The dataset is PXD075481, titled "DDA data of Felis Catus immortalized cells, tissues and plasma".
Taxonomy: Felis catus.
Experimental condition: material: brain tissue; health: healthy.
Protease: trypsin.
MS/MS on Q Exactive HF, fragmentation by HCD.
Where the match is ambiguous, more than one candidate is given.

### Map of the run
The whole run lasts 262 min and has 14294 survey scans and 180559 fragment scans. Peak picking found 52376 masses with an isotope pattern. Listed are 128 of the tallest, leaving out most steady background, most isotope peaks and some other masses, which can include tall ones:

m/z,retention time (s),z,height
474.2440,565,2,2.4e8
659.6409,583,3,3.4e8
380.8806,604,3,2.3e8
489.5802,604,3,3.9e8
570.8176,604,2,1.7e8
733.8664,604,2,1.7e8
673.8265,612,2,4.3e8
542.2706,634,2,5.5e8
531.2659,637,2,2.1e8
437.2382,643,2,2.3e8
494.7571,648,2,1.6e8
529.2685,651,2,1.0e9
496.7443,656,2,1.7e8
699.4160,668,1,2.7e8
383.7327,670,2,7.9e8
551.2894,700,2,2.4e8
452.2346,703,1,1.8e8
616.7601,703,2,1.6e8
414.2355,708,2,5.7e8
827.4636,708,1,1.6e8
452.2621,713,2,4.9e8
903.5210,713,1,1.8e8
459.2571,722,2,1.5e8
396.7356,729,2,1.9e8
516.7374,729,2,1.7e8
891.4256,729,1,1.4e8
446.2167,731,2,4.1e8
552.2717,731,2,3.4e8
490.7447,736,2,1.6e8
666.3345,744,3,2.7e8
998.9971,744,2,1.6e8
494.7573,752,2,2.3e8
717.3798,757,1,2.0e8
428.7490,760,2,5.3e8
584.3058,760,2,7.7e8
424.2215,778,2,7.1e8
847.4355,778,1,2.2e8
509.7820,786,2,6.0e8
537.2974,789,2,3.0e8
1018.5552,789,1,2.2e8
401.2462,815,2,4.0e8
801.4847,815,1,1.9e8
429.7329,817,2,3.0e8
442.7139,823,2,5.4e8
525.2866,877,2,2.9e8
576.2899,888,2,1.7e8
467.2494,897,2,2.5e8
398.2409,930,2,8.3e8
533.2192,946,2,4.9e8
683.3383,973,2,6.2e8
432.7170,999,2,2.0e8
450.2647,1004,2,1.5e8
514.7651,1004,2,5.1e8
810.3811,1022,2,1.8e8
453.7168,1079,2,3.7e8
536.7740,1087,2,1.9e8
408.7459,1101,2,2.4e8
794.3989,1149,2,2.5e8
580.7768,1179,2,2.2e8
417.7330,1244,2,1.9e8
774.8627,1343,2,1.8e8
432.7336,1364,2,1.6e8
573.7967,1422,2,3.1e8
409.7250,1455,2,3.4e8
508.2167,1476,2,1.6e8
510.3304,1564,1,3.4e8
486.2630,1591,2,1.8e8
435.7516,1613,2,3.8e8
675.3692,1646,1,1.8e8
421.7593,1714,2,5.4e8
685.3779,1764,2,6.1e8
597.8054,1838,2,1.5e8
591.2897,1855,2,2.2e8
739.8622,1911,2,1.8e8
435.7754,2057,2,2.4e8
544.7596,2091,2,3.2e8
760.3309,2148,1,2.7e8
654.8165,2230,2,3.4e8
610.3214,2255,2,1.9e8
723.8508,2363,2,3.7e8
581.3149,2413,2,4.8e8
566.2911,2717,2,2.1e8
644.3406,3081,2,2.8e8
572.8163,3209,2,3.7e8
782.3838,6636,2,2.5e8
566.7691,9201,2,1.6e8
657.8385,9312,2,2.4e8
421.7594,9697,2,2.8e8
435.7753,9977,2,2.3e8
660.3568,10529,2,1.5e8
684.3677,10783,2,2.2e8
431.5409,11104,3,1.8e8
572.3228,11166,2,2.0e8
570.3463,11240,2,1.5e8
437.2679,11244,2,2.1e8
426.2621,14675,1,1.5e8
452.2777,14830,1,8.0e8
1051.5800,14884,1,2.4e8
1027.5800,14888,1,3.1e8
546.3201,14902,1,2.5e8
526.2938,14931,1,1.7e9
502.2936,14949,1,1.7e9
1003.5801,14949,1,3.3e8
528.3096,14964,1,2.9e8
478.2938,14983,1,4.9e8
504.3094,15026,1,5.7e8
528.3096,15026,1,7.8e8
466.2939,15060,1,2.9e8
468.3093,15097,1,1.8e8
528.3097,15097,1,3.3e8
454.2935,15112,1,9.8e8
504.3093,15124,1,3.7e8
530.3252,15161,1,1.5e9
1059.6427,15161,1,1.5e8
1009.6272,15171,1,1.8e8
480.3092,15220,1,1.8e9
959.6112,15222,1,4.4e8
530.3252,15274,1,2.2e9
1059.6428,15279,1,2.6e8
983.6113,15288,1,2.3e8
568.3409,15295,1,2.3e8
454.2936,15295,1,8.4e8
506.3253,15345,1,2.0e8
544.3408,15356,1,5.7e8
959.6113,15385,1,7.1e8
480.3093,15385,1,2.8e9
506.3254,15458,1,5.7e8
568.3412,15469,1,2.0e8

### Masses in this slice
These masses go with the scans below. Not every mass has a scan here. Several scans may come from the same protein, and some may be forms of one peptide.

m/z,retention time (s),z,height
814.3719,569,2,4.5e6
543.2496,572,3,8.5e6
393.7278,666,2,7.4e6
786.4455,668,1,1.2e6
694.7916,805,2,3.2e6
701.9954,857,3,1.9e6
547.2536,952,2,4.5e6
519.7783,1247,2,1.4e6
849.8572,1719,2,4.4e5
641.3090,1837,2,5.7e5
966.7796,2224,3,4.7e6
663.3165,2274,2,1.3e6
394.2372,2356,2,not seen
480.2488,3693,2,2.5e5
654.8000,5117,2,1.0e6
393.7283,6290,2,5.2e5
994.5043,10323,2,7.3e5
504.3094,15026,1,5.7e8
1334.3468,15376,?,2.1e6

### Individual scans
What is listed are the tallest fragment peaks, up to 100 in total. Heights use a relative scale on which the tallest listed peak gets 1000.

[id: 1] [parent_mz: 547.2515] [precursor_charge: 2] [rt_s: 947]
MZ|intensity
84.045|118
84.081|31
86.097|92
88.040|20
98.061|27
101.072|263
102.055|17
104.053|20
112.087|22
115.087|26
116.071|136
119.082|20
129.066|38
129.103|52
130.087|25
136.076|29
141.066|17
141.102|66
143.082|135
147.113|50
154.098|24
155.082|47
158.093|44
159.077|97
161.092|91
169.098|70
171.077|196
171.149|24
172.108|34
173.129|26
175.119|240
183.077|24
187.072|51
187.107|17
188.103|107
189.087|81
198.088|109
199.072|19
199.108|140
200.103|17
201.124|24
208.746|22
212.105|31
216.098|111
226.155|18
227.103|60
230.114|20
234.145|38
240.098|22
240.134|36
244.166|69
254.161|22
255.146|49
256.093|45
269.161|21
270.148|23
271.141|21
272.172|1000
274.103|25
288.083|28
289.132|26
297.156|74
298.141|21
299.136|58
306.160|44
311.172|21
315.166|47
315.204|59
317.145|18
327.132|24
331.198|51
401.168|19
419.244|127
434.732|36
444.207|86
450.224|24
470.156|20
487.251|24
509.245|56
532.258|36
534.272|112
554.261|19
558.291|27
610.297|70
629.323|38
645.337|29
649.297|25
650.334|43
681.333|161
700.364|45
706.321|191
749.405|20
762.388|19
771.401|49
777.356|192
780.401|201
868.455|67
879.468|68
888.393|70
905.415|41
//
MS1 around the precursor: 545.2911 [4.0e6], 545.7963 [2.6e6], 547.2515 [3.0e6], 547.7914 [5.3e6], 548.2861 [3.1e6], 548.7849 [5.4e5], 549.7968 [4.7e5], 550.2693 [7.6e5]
Possible peptides:
1) STQAGDDLMR, probability 0.99
Peaks accounted for: imm(Q-NH3) = 84.045; imm(L/I) = 86.097; imm(D) = 88.040; imm(Q) = 101.072; imm(M) = 104.053; imm(R-NH3) = 112.087; y(1)-NH3+ = 158.093; a(2)+ = 161.092; b(2)-H2O+ = 171.077; y(1)+ = 175.119; b(2)+ = 189.087; int GDD = 288.083; y(2)-NH3+ = 289.132; b(3)-H2O+ = 299.136; y(2)+ = 306.160; b(3)+ = 317.145; int GDDL = 401.168; y(3)+ = 419.244; y(8)-H2O++ = 444.207; y(4)+ = 534.272; y(5)+ = 649.297; y(6)+ = 706.321; y(7)+ = 777.356; y(8)-NH3+ = 888.393; y(8)+ = 905.415
Looks chimeric with: NTVVATGGYGR [z=2] - b(2)+ = 216.098; b(3)+ = 315.166; y(5)+ = 509.245; y(6)+ = 610.297; y(7)+ = 681.333; b(8)+ = 700.364; y(8)+ = 780.401; y(9)+ = 879.468

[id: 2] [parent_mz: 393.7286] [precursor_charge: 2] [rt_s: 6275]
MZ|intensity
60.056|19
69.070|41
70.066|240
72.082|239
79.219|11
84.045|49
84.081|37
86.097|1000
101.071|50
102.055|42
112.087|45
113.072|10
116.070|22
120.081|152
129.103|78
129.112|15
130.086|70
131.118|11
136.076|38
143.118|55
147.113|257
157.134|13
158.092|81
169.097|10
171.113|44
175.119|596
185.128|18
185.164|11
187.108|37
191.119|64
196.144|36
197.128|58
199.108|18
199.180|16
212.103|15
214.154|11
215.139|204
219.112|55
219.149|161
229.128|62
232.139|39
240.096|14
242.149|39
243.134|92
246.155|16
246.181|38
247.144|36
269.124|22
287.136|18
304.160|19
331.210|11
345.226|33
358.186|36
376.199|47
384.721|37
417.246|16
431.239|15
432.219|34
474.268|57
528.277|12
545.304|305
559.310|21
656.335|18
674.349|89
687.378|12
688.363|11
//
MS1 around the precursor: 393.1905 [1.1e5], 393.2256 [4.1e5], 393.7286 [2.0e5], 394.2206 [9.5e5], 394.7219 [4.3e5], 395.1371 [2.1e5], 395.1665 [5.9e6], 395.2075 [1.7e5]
Possible peptides:
1) VAALAEGR, probability 0.50
2) AVAAELGR, probability 0.40
Different peptides fit this precursor.
Fragments explained for the leading candidate: imm(V) = 72.082; imm(E-H2O) = 84.045; imm(L/I) = 86.097; imm(E) = 102.055; imm(R-NH3) = 112.087; imm(R) = 129.112; a(2)+ = 143.118; int AL-CO = 157.134; y(1)-NH3+ = 158.092; b(2)+ = 171.113; y(1)+ = 175.119; int AL = 185.128; a(3)+ = 214.154; y(2)+ = 232.139; b(3)+ = 242.149; precursor-H2O++ = 384.721; y(4)+ = 432.219; y(5)-NH3+ = 528.277; y(5)+ = 545.304; y(7)+ = 687.378

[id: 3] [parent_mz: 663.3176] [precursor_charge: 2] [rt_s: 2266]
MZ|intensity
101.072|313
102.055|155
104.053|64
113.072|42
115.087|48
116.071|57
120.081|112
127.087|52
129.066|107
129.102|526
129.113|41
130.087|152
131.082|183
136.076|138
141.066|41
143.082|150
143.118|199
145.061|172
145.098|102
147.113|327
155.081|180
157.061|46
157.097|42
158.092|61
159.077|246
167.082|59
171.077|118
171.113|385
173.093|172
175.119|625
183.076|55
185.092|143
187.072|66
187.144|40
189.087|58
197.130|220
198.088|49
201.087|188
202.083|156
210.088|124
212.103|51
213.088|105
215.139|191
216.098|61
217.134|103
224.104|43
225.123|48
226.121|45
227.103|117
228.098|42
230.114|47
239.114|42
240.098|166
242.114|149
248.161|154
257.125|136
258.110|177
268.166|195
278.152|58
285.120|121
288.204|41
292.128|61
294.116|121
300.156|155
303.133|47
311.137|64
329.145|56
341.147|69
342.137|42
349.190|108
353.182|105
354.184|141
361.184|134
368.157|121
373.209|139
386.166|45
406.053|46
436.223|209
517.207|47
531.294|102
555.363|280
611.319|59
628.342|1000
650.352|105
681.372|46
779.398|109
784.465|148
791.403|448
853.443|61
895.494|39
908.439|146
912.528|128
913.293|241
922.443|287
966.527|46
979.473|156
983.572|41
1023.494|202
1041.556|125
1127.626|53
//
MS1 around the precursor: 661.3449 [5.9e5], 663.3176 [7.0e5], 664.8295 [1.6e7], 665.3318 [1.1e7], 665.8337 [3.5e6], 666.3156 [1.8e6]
Possible peptides:
1) ASSTAEETISAMK, probability 0.99
Peaks accounted for: imm(E) = 102.055; imm(M) = 104.053; y(1)-H2O+ = 129.102; y(1)-NH3+ = 130.087; a(2)+ = 131.082; b(2)-H2O+ = 141.066; y(1)+ = 147.113; b(2)+ = 159.077; b(3)-H2O+ = 228.098; y(2)+ = 278.152; b(4)-H2O+ = 329.145; y(3)+ = 349.190; y(4)+ = 436.223; y(5)-H2O+ = 531.294; y(6)+ = 650.352; y(7)+ = 779.398; y(8)+ = 908.439; y(9)+ = 979.473

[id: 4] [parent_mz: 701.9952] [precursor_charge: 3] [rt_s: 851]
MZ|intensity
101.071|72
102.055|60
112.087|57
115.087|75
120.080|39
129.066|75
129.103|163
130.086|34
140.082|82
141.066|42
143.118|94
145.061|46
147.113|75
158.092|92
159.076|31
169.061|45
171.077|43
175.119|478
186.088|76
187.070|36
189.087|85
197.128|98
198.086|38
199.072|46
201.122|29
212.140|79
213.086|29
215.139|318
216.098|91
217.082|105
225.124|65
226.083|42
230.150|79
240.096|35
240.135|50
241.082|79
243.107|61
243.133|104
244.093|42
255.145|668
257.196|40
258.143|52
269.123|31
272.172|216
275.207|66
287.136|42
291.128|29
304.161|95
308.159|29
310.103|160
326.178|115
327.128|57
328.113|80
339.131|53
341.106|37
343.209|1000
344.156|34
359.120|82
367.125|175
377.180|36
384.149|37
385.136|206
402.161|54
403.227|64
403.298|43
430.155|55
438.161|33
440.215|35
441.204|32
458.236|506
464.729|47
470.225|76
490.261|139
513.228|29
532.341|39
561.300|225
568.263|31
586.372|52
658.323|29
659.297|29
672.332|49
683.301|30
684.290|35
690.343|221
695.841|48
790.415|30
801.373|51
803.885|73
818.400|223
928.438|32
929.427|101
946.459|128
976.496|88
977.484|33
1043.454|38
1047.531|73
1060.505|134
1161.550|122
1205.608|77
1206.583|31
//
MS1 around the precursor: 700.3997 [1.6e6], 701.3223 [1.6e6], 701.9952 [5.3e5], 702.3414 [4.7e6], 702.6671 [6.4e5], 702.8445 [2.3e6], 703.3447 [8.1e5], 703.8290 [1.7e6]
Possible peptides:
1) [-17.0265]-QESGISEGQGTAGEEEEKKK, probability 0.90
Peaks accounted for: imm(Q) = 101.071; imm(E) = 102.055; y(1)-H2O+ = 129.103; y(1)-NH3+ = 130.086; y(1)+ = 147.113; a(2)+ = 213.086; b(2)+ = 241.082; y(2)-H2O+ = 257.196; y(2)+ = 275.207; b(3)-H2O+ = 310.103; b(3)+ = 328.113; b(4)-H2O+ = 367.125; b(4)+ = 385.136; y(3)+ = 403.298; y(4)+ = 532.341; y(12)-H2O++ = 658.323; y(13)++ = 695.841; y(6)+ = 790.415; y(15)++ = 803.885; y(8)+ = 976.496; y(9)+ = 1047.531; y(11)+ = 1205.608
Looks chimeric with: ELTNQQEASVER [z=2] - y(1)+ = 175.119; b(2)+ = 243.133; y(2)+ = 304.161; y(3)+ = 403.227; y(4)+ = 490.261; y(5)+ = 561.300; y(6)+ = 690.343; y(7)+ = 818.400; y(8)+ = 946.459; y(9)+ = 1060.505; y(10)+ = 1161.550

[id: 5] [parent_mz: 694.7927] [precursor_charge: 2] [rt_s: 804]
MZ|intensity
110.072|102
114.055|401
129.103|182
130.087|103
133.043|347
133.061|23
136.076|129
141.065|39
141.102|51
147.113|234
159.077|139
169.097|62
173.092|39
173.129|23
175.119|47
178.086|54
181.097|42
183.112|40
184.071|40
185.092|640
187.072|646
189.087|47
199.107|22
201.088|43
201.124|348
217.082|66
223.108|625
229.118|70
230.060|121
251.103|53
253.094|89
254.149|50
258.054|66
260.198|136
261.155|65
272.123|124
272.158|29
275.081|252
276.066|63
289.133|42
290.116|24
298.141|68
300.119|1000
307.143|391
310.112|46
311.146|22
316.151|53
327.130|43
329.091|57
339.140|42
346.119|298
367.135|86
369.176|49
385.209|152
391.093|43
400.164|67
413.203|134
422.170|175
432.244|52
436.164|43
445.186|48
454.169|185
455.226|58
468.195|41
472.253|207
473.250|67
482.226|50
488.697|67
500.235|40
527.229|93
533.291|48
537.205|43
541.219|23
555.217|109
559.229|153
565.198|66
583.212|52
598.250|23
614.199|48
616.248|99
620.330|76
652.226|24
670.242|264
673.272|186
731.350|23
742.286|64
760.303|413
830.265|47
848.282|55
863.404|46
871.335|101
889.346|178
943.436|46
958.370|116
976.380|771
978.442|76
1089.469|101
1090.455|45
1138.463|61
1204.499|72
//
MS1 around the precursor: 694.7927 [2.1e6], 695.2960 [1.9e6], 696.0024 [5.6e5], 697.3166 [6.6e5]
Possible peptides:
1) [+42.0106]-AADISESGGHDC[+57.0215]K, probability 0.99
Peaks accounted for: imm(H) = 110.072; b(1)+ = 114.055; y(1)-H2O+ = 129.103; y(1)-NH3+ = 130.087; imm(C(cam)) = 133.043; y(1)+ = 147.113; int AD-CO = 159.077; int IS-CO = 173.129; int IS-H2O = 183.112; b(2)+ = 185.092; int AD = 187.072; int SE-CO = 189.087; int IS = 201.124; int SE = 217.082; int DI = 229.118; int HD = 253.094; a(3)+ = 272.123; int DC[+57.0215] = 276.066; y(2)-H2O+ = 289.133; y(2)-NH3+ = 290.116; int DIS-H2O = 298.141; b(3)+ = 300.119; y(2)+ = 307.143; int DIS = 316.151; int SGGH = 339.140; int GGHD = 367.135; a(4)+ = 385.209; b(4)+ = 413.203; y(3)+ = 422.170; b(5)-H2O+ = 482.226; y(9)++ = 488.697; b(5)+ = 500.235; y(4)-H2O+ = 541.219; y(4)+ = 559.229; y(5)+ = 616.248; y(6)+ = 673.272; y(7)+ = 760.303; y(8)-H2O+ = 871.335; y(8)+ = 889.346; y(9)-H2O+ = 958.370; y(9)+ = 976.380; y(10)+ = 1089.469; y(11)+ = 1204.499

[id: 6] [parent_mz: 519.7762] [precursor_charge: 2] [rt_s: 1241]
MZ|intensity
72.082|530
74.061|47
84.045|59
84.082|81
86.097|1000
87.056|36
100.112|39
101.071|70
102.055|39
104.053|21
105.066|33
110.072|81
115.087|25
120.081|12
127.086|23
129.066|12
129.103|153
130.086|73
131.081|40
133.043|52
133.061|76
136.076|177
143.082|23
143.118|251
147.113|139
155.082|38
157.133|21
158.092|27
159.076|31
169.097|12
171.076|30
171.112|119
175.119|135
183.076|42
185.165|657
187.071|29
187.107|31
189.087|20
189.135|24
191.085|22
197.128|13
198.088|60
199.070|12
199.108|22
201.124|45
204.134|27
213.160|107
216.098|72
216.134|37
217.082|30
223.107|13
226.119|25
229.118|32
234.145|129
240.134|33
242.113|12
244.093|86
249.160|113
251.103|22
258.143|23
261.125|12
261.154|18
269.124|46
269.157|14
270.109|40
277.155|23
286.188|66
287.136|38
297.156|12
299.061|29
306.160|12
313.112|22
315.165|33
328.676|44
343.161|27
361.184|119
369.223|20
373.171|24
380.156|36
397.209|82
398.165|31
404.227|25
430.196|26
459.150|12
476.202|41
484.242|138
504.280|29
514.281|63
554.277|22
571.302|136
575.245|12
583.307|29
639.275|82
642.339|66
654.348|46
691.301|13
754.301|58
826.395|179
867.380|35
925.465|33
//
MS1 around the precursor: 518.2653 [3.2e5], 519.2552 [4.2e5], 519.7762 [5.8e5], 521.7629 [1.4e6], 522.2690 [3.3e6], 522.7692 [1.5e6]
Possible peptides:
1) LVGDAVSYSK, probability 0.99
Peaks accounted for: imm(V) = 72.082; imm(K-NH3) = 84.082; imm(L/I) = 86.097; y(1)-H2O+ = 129.103; y(1)-NH3+ = 130.086; imm(Y) = 136.076; int AV-CO = 143.118; y(1)+ = 147.113; int DA-CO = 159.076; int VS-H2O = 169.097; int AV = 171.112; a(2)+ = 185.165; int DA = 187.071; int VS = 187.107; b(2)+ = 213.160; y(2)-H2O+ = 216.134; int SY-CO = 223.107; y(2)+ = 234.145; int AVS-H2O = 240.134; int GDA = 244.093; int SY = 251.103; int AVS = 258.143; int VGDA = 343.161; int DAVS = 373.171; y(3)+ = 397.209; y(4)+ = 484.242; y(5)+ = 583.307; b(7)+ = 642.339; y(6)+ = 654.348; y(8)+ = 826.395; y(9)+ = 925.465

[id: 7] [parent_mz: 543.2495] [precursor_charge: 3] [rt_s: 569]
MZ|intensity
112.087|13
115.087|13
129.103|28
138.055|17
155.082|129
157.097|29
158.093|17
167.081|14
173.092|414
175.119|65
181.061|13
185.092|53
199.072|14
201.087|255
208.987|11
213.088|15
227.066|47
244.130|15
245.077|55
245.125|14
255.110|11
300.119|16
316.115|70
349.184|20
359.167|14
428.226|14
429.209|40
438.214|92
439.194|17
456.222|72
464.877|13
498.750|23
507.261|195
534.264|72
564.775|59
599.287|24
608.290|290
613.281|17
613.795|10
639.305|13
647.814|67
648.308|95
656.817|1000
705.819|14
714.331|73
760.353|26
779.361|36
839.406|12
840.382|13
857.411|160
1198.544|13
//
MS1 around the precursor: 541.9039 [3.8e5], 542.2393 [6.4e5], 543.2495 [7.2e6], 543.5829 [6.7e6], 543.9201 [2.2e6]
Possible peptides:
1) AEDPSDRPPEGQSSR, probability 0.99
Peaks accounted for: imm(R-NH3) = 112.087; int PS-CO = 157.097; y(1)-NH3+ = 158.093; int PS-H2O = 167.081; a(2)+ = 173.092; y(1)+ = 175.119; int PS = 185.092; b(2)+ = 201.087; int DP = 213.088; int ED-H2O = 227.066; int ED = 245.077; y(2)-NH3+ = 245.125; int DPS = 300.119; b(3)+ = 316.115; y(3)+ = 349.184; int SDR = 359.167; y(8)++ = 429.209; y(12)+++ = 438.214; int PSDR = 456.222; y(9)-NH3++ = 498.750; y(9)++ = 507.261; y(5)+ = 534.264; y(10)++ = 564.775; y(11)-H2O++ = 599.287; y(11)++ = 608.290; y(12)-H2O++ = 647.814; y(12)-NH3++ = 648.308; y(12)++ = 656.817; y(13)-NH3++ = 705.819; y(13)++ = 714.331; y(7)+ = 760.353; y(8)-H2O+ = 839.406; y(8)-NH3+ = 840.382; y(8)+ = 857.411; y(11)-NH3+ = 1198.544

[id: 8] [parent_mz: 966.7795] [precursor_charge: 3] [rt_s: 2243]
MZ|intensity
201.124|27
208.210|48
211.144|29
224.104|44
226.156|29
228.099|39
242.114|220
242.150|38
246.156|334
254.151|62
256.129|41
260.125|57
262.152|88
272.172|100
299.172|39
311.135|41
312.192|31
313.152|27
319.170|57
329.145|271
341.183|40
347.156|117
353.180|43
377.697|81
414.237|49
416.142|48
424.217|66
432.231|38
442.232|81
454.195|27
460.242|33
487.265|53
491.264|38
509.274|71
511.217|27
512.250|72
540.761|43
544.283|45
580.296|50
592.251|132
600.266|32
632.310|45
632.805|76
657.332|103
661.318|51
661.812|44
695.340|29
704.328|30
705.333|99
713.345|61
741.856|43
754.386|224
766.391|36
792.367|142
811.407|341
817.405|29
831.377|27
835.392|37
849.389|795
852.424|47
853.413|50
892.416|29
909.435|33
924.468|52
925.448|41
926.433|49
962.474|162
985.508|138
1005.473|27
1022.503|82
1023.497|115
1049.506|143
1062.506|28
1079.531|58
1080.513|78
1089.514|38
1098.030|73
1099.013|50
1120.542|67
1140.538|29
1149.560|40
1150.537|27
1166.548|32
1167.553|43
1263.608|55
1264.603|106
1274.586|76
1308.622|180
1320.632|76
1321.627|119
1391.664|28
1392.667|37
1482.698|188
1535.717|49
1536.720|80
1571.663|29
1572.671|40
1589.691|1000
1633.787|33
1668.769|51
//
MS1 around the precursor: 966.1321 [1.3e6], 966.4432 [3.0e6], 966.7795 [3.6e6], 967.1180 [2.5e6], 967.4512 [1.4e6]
Possible peptides:
1) ANDDSTVPLTGSAGEPSGTSEGTSVGNHPR isolated at M+1, probability 0.90
Peaks accounted for: y(2)+ = 272.172; b(4)+ = 416.142; y(5)+ = 580.296; y(15)++ = 741.856; y(7)+ = 766.391; y(9)+ = 924.468; y(22)++ = 1049.506; y(23)-NH3++ = 1089.514; y(23)++ = 1098.030; y(11)+ = 1140.538; y(15)+ = 1482.698; y(17)+ = 1668.769

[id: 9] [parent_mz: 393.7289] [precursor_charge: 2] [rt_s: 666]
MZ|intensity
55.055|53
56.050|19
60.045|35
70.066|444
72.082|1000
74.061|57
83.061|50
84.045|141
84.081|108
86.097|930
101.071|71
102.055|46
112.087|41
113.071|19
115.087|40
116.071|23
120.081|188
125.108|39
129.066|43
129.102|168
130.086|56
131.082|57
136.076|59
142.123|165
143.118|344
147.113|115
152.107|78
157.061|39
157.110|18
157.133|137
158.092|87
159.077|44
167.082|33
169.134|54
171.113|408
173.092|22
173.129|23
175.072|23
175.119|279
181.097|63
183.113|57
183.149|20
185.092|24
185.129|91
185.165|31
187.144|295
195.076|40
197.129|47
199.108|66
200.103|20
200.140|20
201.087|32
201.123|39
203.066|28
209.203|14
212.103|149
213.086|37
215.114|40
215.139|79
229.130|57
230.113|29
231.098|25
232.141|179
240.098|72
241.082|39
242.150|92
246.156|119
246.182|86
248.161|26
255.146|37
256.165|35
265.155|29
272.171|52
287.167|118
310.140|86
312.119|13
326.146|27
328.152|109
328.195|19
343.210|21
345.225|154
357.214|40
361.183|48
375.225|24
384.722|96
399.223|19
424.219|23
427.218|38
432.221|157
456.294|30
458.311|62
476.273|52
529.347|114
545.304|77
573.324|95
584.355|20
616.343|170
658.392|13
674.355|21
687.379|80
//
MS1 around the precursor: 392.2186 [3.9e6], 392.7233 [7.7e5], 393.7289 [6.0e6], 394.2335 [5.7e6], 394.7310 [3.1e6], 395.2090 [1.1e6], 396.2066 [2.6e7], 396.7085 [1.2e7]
Possible peptides:
1) VAALAEGR, probability 0.99
Peaks accounted for: imm(V) = 72.082; imm(E-H2O) = 84.045; imm(L/I) = 86.097; imm(E) = 102.055; imm(R-NH3) = 112.087; a(2)+ = 143.118; y(1)-H2O+ = 157.110; int AL-CO = 157.133; y(1)-NH3+ = 158.092; b(2)+ = 171.113; int AE-CO = 173.092; y(1)+ = 175.119; int AL = 185.129; int AE = 201.087; y(2)-NH3+ = 215.114; y(2)+ = 232.141; b(3)+ = 242.150; int AAL = 256.165; y(3)+ = 361.183; precursor-H2O++ = 384.722; y(4)+ = 432.221; y(5)+ = 545.304; y(6)+ = 616.343; y(7)+ = 687.379

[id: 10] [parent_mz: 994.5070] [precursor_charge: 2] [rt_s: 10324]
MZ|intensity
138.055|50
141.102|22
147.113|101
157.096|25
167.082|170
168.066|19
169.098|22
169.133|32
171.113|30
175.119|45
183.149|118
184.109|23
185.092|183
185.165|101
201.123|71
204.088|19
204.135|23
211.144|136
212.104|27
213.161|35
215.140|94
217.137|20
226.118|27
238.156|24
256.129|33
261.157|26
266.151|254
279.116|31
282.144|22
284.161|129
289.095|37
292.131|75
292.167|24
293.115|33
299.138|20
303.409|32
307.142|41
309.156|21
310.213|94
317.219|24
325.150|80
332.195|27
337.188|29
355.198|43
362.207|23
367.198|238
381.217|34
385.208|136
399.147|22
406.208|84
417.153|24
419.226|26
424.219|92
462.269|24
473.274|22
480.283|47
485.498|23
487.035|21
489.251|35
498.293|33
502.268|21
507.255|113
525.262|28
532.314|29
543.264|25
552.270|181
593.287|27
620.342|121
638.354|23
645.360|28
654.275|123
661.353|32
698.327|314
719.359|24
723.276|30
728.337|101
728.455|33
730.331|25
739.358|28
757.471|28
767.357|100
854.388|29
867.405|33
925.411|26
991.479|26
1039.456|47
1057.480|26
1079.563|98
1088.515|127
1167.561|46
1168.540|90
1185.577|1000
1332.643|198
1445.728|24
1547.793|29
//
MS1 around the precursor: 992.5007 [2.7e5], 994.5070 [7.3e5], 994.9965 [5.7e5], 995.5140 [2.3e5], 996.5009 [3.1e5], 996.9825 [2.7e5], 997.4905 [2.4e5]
Possible peptides:
1) SAPSVTLFPPSNEELSANK, probability 0.98
Peaks accounted for: y(1)+ = 147.113; b(3)+ = 256.129; y(2)+ = 261.157; int PSV-H2O = 266.151; int PPS = 282.144; int PSV = 284.161; int PSN = 299.138; b(4)-H2O+ = 325.150; y(3)+ = 332.195; int APSV = 355.198; int TLF = 362.207; int PSVT = 385.208; y(4)+ = 419.226; b(5)-H2O+ = 424.219; int PSVTL = 498.293; b(6)-H2O+ = 525.262; y(5)+ = 532.314; y(11)++ = 593.287; b(7)-H2O+ = 638.354; int PSVTLF = 645.360; int PPSNEE = 654.275; y(6)+ = 661.353; y(9)+ = 991.479; y(10)+ = 1088.515; y(11)-H2O+ = 1167.561; y(11)-NH3+ = 1168.540; y(11)+ = 1185.577; y(12)+ = 1332.643; y(13)+ = 1445.728

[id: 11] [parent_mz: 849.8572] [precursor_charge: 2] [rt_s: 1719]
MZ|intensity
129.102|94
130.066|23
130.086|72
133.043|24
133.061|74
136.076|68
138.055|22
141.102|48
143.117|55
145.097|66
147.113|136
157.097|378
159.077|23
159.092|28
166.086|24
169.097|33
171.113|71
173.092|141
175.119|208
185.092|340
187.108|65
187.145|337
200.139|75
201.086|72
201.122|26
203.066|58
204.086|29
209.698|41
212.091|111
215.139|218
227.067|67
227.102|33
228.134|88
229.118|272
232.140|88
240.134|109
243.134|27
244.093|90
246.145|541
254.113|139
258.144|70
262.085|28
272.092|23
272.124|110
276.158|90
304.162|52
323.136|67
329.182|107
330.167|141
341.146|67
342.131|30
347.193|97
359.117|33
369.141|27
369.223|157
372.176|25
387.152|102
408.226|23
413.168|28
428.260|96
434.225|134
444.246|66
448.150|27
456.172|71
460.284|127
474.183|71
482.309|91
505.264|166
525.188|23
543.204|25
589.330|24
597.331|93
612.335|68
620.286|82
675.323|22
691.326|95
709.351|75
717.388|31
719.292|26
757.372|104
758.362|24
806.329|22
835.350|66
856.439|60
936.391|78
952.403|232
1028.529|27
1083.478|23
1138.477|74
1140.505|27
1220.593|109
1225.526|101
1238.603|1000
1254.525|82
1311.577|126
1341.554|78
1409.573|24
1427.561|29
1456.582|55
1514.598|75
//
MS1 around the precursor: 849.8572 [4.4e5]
Possible peptides:
1) SPSSDSWTC[+57.0215]ADASAEK, probability 0.99
Peaks accounted for: y(1)-H2O+ = 129.102; y(1)-NH3+ = 130.086; imm(C(cam)) = 133.043; y(1)+ = 147.113; a(2)+ = 157.097; imm(W) = 159.092; b(2)+ = 185.092; b(3)-H2O+ = 254.113; y(2)-H2O+ = 258.144; b(3)+ = 272.124; y(2)+ = 276.158; y(3)-H2O+ = 329.182; y(3)-NH3+ = 330.167; b(4)-H2O+ = 341.146; y(3)+ = 347.193; int PSSD = 387.152; y(4)+ = 434.225; int TC[+57.0215]AD = 448.150; b(5)-H2O+ = 456.172; b(5)+ = 474.183; y(5)+ = 505.264; b(6)-H2O+ = 543.204; y(6)+ = 620.286; y(7)+ = 691.326; y(15)++ = 806.329; y(9)+ = 952.403; y(10)+ = 1138.477; y(11)+ = 1225.526; y(13)-H2O+ = 1409.573; y(13)+ = 1427.561; y(14)+ = 1514.598

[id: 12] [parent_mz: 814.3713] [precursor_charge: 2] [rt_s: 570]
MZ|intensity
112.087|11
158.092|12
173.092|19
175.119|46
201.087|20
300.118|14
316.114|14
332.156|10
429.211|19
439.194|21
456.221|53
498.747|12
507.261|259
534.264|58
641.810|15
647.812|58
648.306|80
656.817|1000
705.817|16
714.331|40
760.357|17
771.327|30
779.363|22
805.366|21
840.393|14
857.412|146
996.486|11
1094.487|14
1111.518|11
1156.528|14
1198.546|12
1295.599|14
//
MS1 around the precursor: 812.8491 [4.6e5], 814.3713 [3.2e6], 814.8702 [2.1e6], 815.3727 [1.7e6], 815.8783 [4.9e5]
The same neutral mass as scan 7, at another charge and at about the same time. The peaks in common include that scan's y(1)+, y(5)+, y(7)+, y(8)+, y(8)++, y(9)++, y(12)++ and y(13)++.
Possible peptides:
1) AEDPSDRPPEGQSSR, probability 0.99
Peaks accounted for: imm(R-NH3) = 112.087; y(1)-NH3+ = 158.092; a(2)+ = 173.092; y(1)+ = 175.119; b(2)+ = 201.087; int DPS = 300.118; b(3)+ = 316.114; y(3)-NH3+ = 332.156; y(8)++ = 429.211; int PSDR = 456.221; y(9)-NH3++ = 498.747; y(9)++ = 507.261; y(5)+ = 534.264; y(12)-H2O++ = 647.812; y(12)-NH3++ = 648.306; y(12)++ = 656.817; y(13)-NH3++ = 705.817; y(13)++ = 714.331; y(7)+ = 760.357; b(7)+ = 771.327; precursor-H2O++ = 805.366; y(8)-NH3+ = 840.393; y(8)+ = 857.412; y(9)-NH3+ = 996.486; y(10)-NH3+ = 1111.518; y(11)-NH3+ = 1198.546; y(12)-NH3+ = 1295.599

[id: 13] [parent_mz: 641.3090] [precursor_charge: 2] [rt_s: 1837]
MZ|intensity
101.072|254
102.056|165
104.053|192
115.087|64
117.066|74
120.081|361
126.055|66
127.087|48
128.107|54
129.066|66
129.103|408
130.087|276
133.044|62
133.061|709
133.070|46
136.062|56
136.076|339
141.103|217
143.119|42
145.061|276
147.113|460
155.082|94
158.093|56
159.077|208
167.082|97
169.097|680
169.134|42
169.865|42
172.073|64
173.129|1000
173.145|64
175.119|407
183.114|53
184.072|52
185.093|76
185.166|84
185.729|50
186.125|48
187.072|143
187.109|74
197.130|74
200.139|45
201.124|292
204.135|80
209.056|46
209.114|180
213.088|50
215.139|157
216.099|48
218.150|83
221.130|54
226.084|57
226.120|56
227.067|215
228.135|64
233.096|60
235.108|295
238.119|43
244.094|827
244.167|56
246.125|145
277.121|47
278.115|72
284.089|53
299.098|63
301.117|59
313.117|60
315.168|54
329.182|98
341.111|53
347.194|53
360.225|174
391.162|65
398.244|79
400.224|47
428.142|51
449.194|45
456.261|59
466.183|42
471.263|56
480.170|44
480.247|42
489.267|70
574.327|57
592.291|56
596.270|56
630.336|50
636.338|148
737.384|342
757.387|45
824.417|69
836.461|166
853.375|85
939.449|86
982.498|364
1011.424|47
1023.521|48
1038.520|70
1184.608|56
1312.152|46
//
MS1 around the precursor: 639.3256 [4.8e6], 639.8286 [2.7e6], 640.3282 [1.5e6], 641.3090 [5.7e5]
Possible peptides:
1) DQVDSYNLEAK, probability 0.99
Peaks accounted for: imm(Q) = 101.072; imm(E) = 102.056; y(1)-H2O+ = 129.103; y(1)-NH3+ = 130.087; imm(Y) = 136.076; y(1)+ = 147.113; y(2)-H2O+ = 200.139; y(2)-NH3+ = 201.124; a(2)+ = 216.099; y(2)+ = 218.150; b(2)-H2O+ = 226.084; b(2)-NH3+ = 227.067; b(2)+ = 244.094; a(3)+ = 315.168; y(3)-H2O+ = 329.182; y(3)+ = 347.194; y(5)+ = 574.327; y(6)+ = 737.384; y(7)+ = 824.417; y(8)+ = 939.449; y(9)+ = 1038.520

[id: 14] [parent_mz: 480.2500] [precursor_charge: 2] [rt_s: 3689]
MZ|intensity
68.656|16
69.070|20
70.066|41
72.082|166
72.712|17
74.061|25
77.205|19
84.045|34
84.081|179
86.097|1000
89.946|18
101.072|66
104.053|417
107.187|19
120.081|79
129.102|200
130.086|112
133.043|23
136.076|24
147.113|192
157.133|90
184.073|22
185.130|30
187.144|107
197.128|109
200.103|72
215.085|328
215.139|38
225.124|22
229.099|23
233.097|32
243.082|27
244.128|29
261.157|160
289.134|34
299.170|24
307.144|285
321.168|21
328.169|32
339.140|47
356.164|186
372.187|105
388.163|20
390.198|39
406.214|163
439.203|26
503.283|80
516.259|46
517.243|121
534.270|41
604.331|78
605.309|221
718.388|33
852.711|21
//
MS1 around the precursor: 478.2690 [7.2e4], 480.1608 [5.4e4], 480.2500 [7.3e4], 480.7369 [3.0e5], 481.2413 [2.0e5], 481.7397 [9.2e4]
Possible peptides:
1) [-17.0265]-QLMTLENK, probability 0.99
Peaks accounted for: imm(T) = 74.061; a(1)+ = 84.045; imm(K-NH3) = 84.081; imm(L/I) = 86.097; imm(Q) = 101.072; imm(M) = 104.053; y(1)-H2O+ = 129.102; y(1)-NH3+ = 130.086; y(1)+ = 147.113; int TL-CO = 187.144; a(2)+ = 197.128; int MT-H2O = 215.085; int TL = 215.139; b(2)+ = 225.124; int MT = 233.097; y(2)-NH3+ = 244.128; y(2)+ = 261.157; a(3)+ = 328.169; b(3)-NH3+ = 339.140; b(3)+ = 356.164; y(3)-H2O+ = 372.187; y(3)+ = 390.198; b(4)-H2O+ = 439.203; y(4)+ = 503.283; y(5)+ = 604.331

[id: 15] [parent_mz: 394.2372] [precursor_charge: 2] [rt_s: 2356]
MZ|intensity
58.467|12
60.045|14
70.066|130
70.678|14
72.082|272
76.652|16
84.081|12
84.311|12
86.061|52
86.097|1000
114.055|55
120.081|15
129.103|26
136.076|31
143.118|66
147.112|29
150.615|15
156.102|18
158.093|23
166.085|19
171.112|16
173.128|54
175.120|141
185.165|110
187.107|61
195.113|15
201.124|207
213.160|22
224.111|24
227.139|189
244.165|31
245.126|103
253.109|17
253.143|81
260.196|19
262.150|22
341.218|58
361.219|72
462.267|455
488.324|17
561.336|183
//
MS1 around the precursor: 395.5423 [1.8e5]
Possible peptides:
1) [+42.0106]-ALVTVSR, probability 0.99
Peaks accounted for: imm(S) = 60.045; imm(V) = 72.082; a(1)+ = 86.061; imm(L/I) = 86.097; b(1)+ = 114.055; y(1)-NH3+ = 158.093; int VT-CO = 173.128; y(1)+ = 175.120; int LV-CO = 185.165; int VS = 187.107; int VT = 201.124; int LV = 213.160; b(2)+ = 227.139; y(2)-NH3+ = 245.126; y(2)+ = 262.150; y(3)+ = 361.219; y(4)+ = 462.267; y(5)+ = 561.336

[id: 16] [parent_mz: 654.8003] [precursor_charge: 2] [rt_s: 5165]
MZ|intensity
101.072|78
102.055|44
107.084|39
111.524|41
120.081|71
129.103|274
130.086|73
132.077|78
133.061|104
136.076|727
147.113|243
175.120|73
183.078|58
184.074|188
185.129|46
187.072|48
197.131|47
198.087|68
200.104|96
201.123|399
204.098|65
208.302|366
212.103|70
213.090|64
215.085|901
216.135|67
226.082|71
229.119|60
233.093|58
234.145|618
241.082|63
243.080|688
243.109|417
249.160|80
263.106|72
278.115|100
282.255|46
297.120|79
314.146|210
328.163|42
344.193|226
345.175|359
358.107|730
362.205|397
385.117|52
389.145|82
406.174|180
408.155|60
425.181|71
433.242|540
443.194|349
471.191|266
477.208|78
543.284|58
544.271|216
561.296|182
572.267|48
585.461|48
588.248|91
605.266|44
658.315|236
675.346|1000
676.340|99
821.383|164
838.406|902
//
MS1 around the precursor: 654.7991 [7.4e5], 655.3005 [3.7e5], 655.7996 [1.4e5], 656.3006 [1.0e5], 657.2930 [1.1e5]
Possible peptides:
1) C[+39.9949]VDLYNQAQSK, probability 0.75
Peaks accounted for: imm(Q) = 101.072; y(1)-H2O+ = 129.103; y(1)-NH3+ = 130.086; imm(Y) = 136.076; y(1)+ = 147.113; int QA = 200.104; int DL-CO = 201.123; a(2)+ = 215.085; y(2)-H2O+ = 216.135; int DL = 229.119; y(2)+ = 234.145; b(2)+ = 243.080; int NQ = 243.109; int YN = 278.115; int NQA = 314.146; int QAQ = 328.163; y(3)-H2O+ = 344.193; y(3)-NH3+ = 345.175; b(3)+ = 358.107; y(3)+ = 362.205; int YNQ = 406.174; y(4)+ = 433.242; a(4)+ = 443.194; b(4)+ = 471.191; int YNQA = 477.208; y(5)-H2O+ = 543.284; y(5)-NH3+ = 544.271; y(5)+ = 561.296; y(6)-NH3+ = 658.315; y(6)+ = 675.346; y(7)-NH3+ = 821.383; y(7)+ = 838.406

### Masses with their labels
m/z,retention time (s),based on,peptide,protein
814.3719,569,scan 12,AEDPSDRPPEGQSSR,ARFGAP1
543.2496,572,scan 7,AEDPSDRPPEGQSSR,ARFGAP1
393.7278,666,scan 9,VAALAEGR,ARFGAP1
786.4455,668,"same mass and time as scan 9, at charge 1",VAALAEGR,ARFGAP1
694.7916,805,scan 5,[+42.0106]-AADISESGGHDC[+57.0215]K,CZIB
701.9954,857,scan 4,[-17.0265]-QESGISEGQGTAGEEEEKKK,CZIB
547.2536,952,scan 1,STQAGDDLMR,GAS7
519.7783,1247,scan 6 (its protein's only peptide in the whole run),LVGDAVSYSK,SLC20A2 (rests on one peptide)
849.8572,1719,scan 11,SPSSDSWTC[+57.0215]ADASAEK,ARFGAP1
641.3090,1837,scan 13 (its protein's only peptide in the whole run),DQVDSYNLEAK,AGAP3 (rests on one peptide)
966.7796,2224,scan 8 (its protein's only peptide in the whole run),ANDDSTVPLTGSAGEPSGTSEGTSVGNHPR isolated at M+1,SLC20A2 (rests on one peptide)
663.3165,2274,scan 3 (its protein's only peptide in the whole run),ASSTAEETISAMK,ABCB9 (rests on one peptide)
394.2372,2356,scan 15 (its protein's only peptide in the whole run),[+42.0106]-ALVTVSR,SSH3 (rests on one peptide)
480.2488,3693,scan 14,[-17.0265]-QLMTLENK,TAOK1
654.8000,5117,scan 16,C[+39.9949]VDLYNQAQSK (uncertain),"GAS7, if the peptide is right"
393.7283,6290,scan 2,VAALAEGR (uncertain),"ARFGAP1, if the peptide is right"
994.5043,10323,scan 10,SAPSVTLFPPSNEELSANK,Ig lambda variable (A0A291NHC2)
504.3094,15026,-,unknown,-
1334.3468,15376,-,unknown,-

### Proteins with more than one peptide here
- Scans 4 and 5: 2 peptides of Density-regulated protein (CZIB, A0ABI7YPF8). These scans cover residues 69-81 and 143-162 of its 265 residues.
- Scans 6 and 8: 2 peptides of Sodium-dependent phosphate transporter 2 (SLC20A2, Q95L97). These scans cover residues 279-308 and 417-426 of its 653 residues.
- Scans 7, 9, 11 and 12: 3 peptides of Arf-GAP domain-containing protein (ARFGAP1, A0ABI7WFX5). These scans cover residues 115-122, 306-320 and 350-365 of its 424 residues. Scan 2 may belong here too.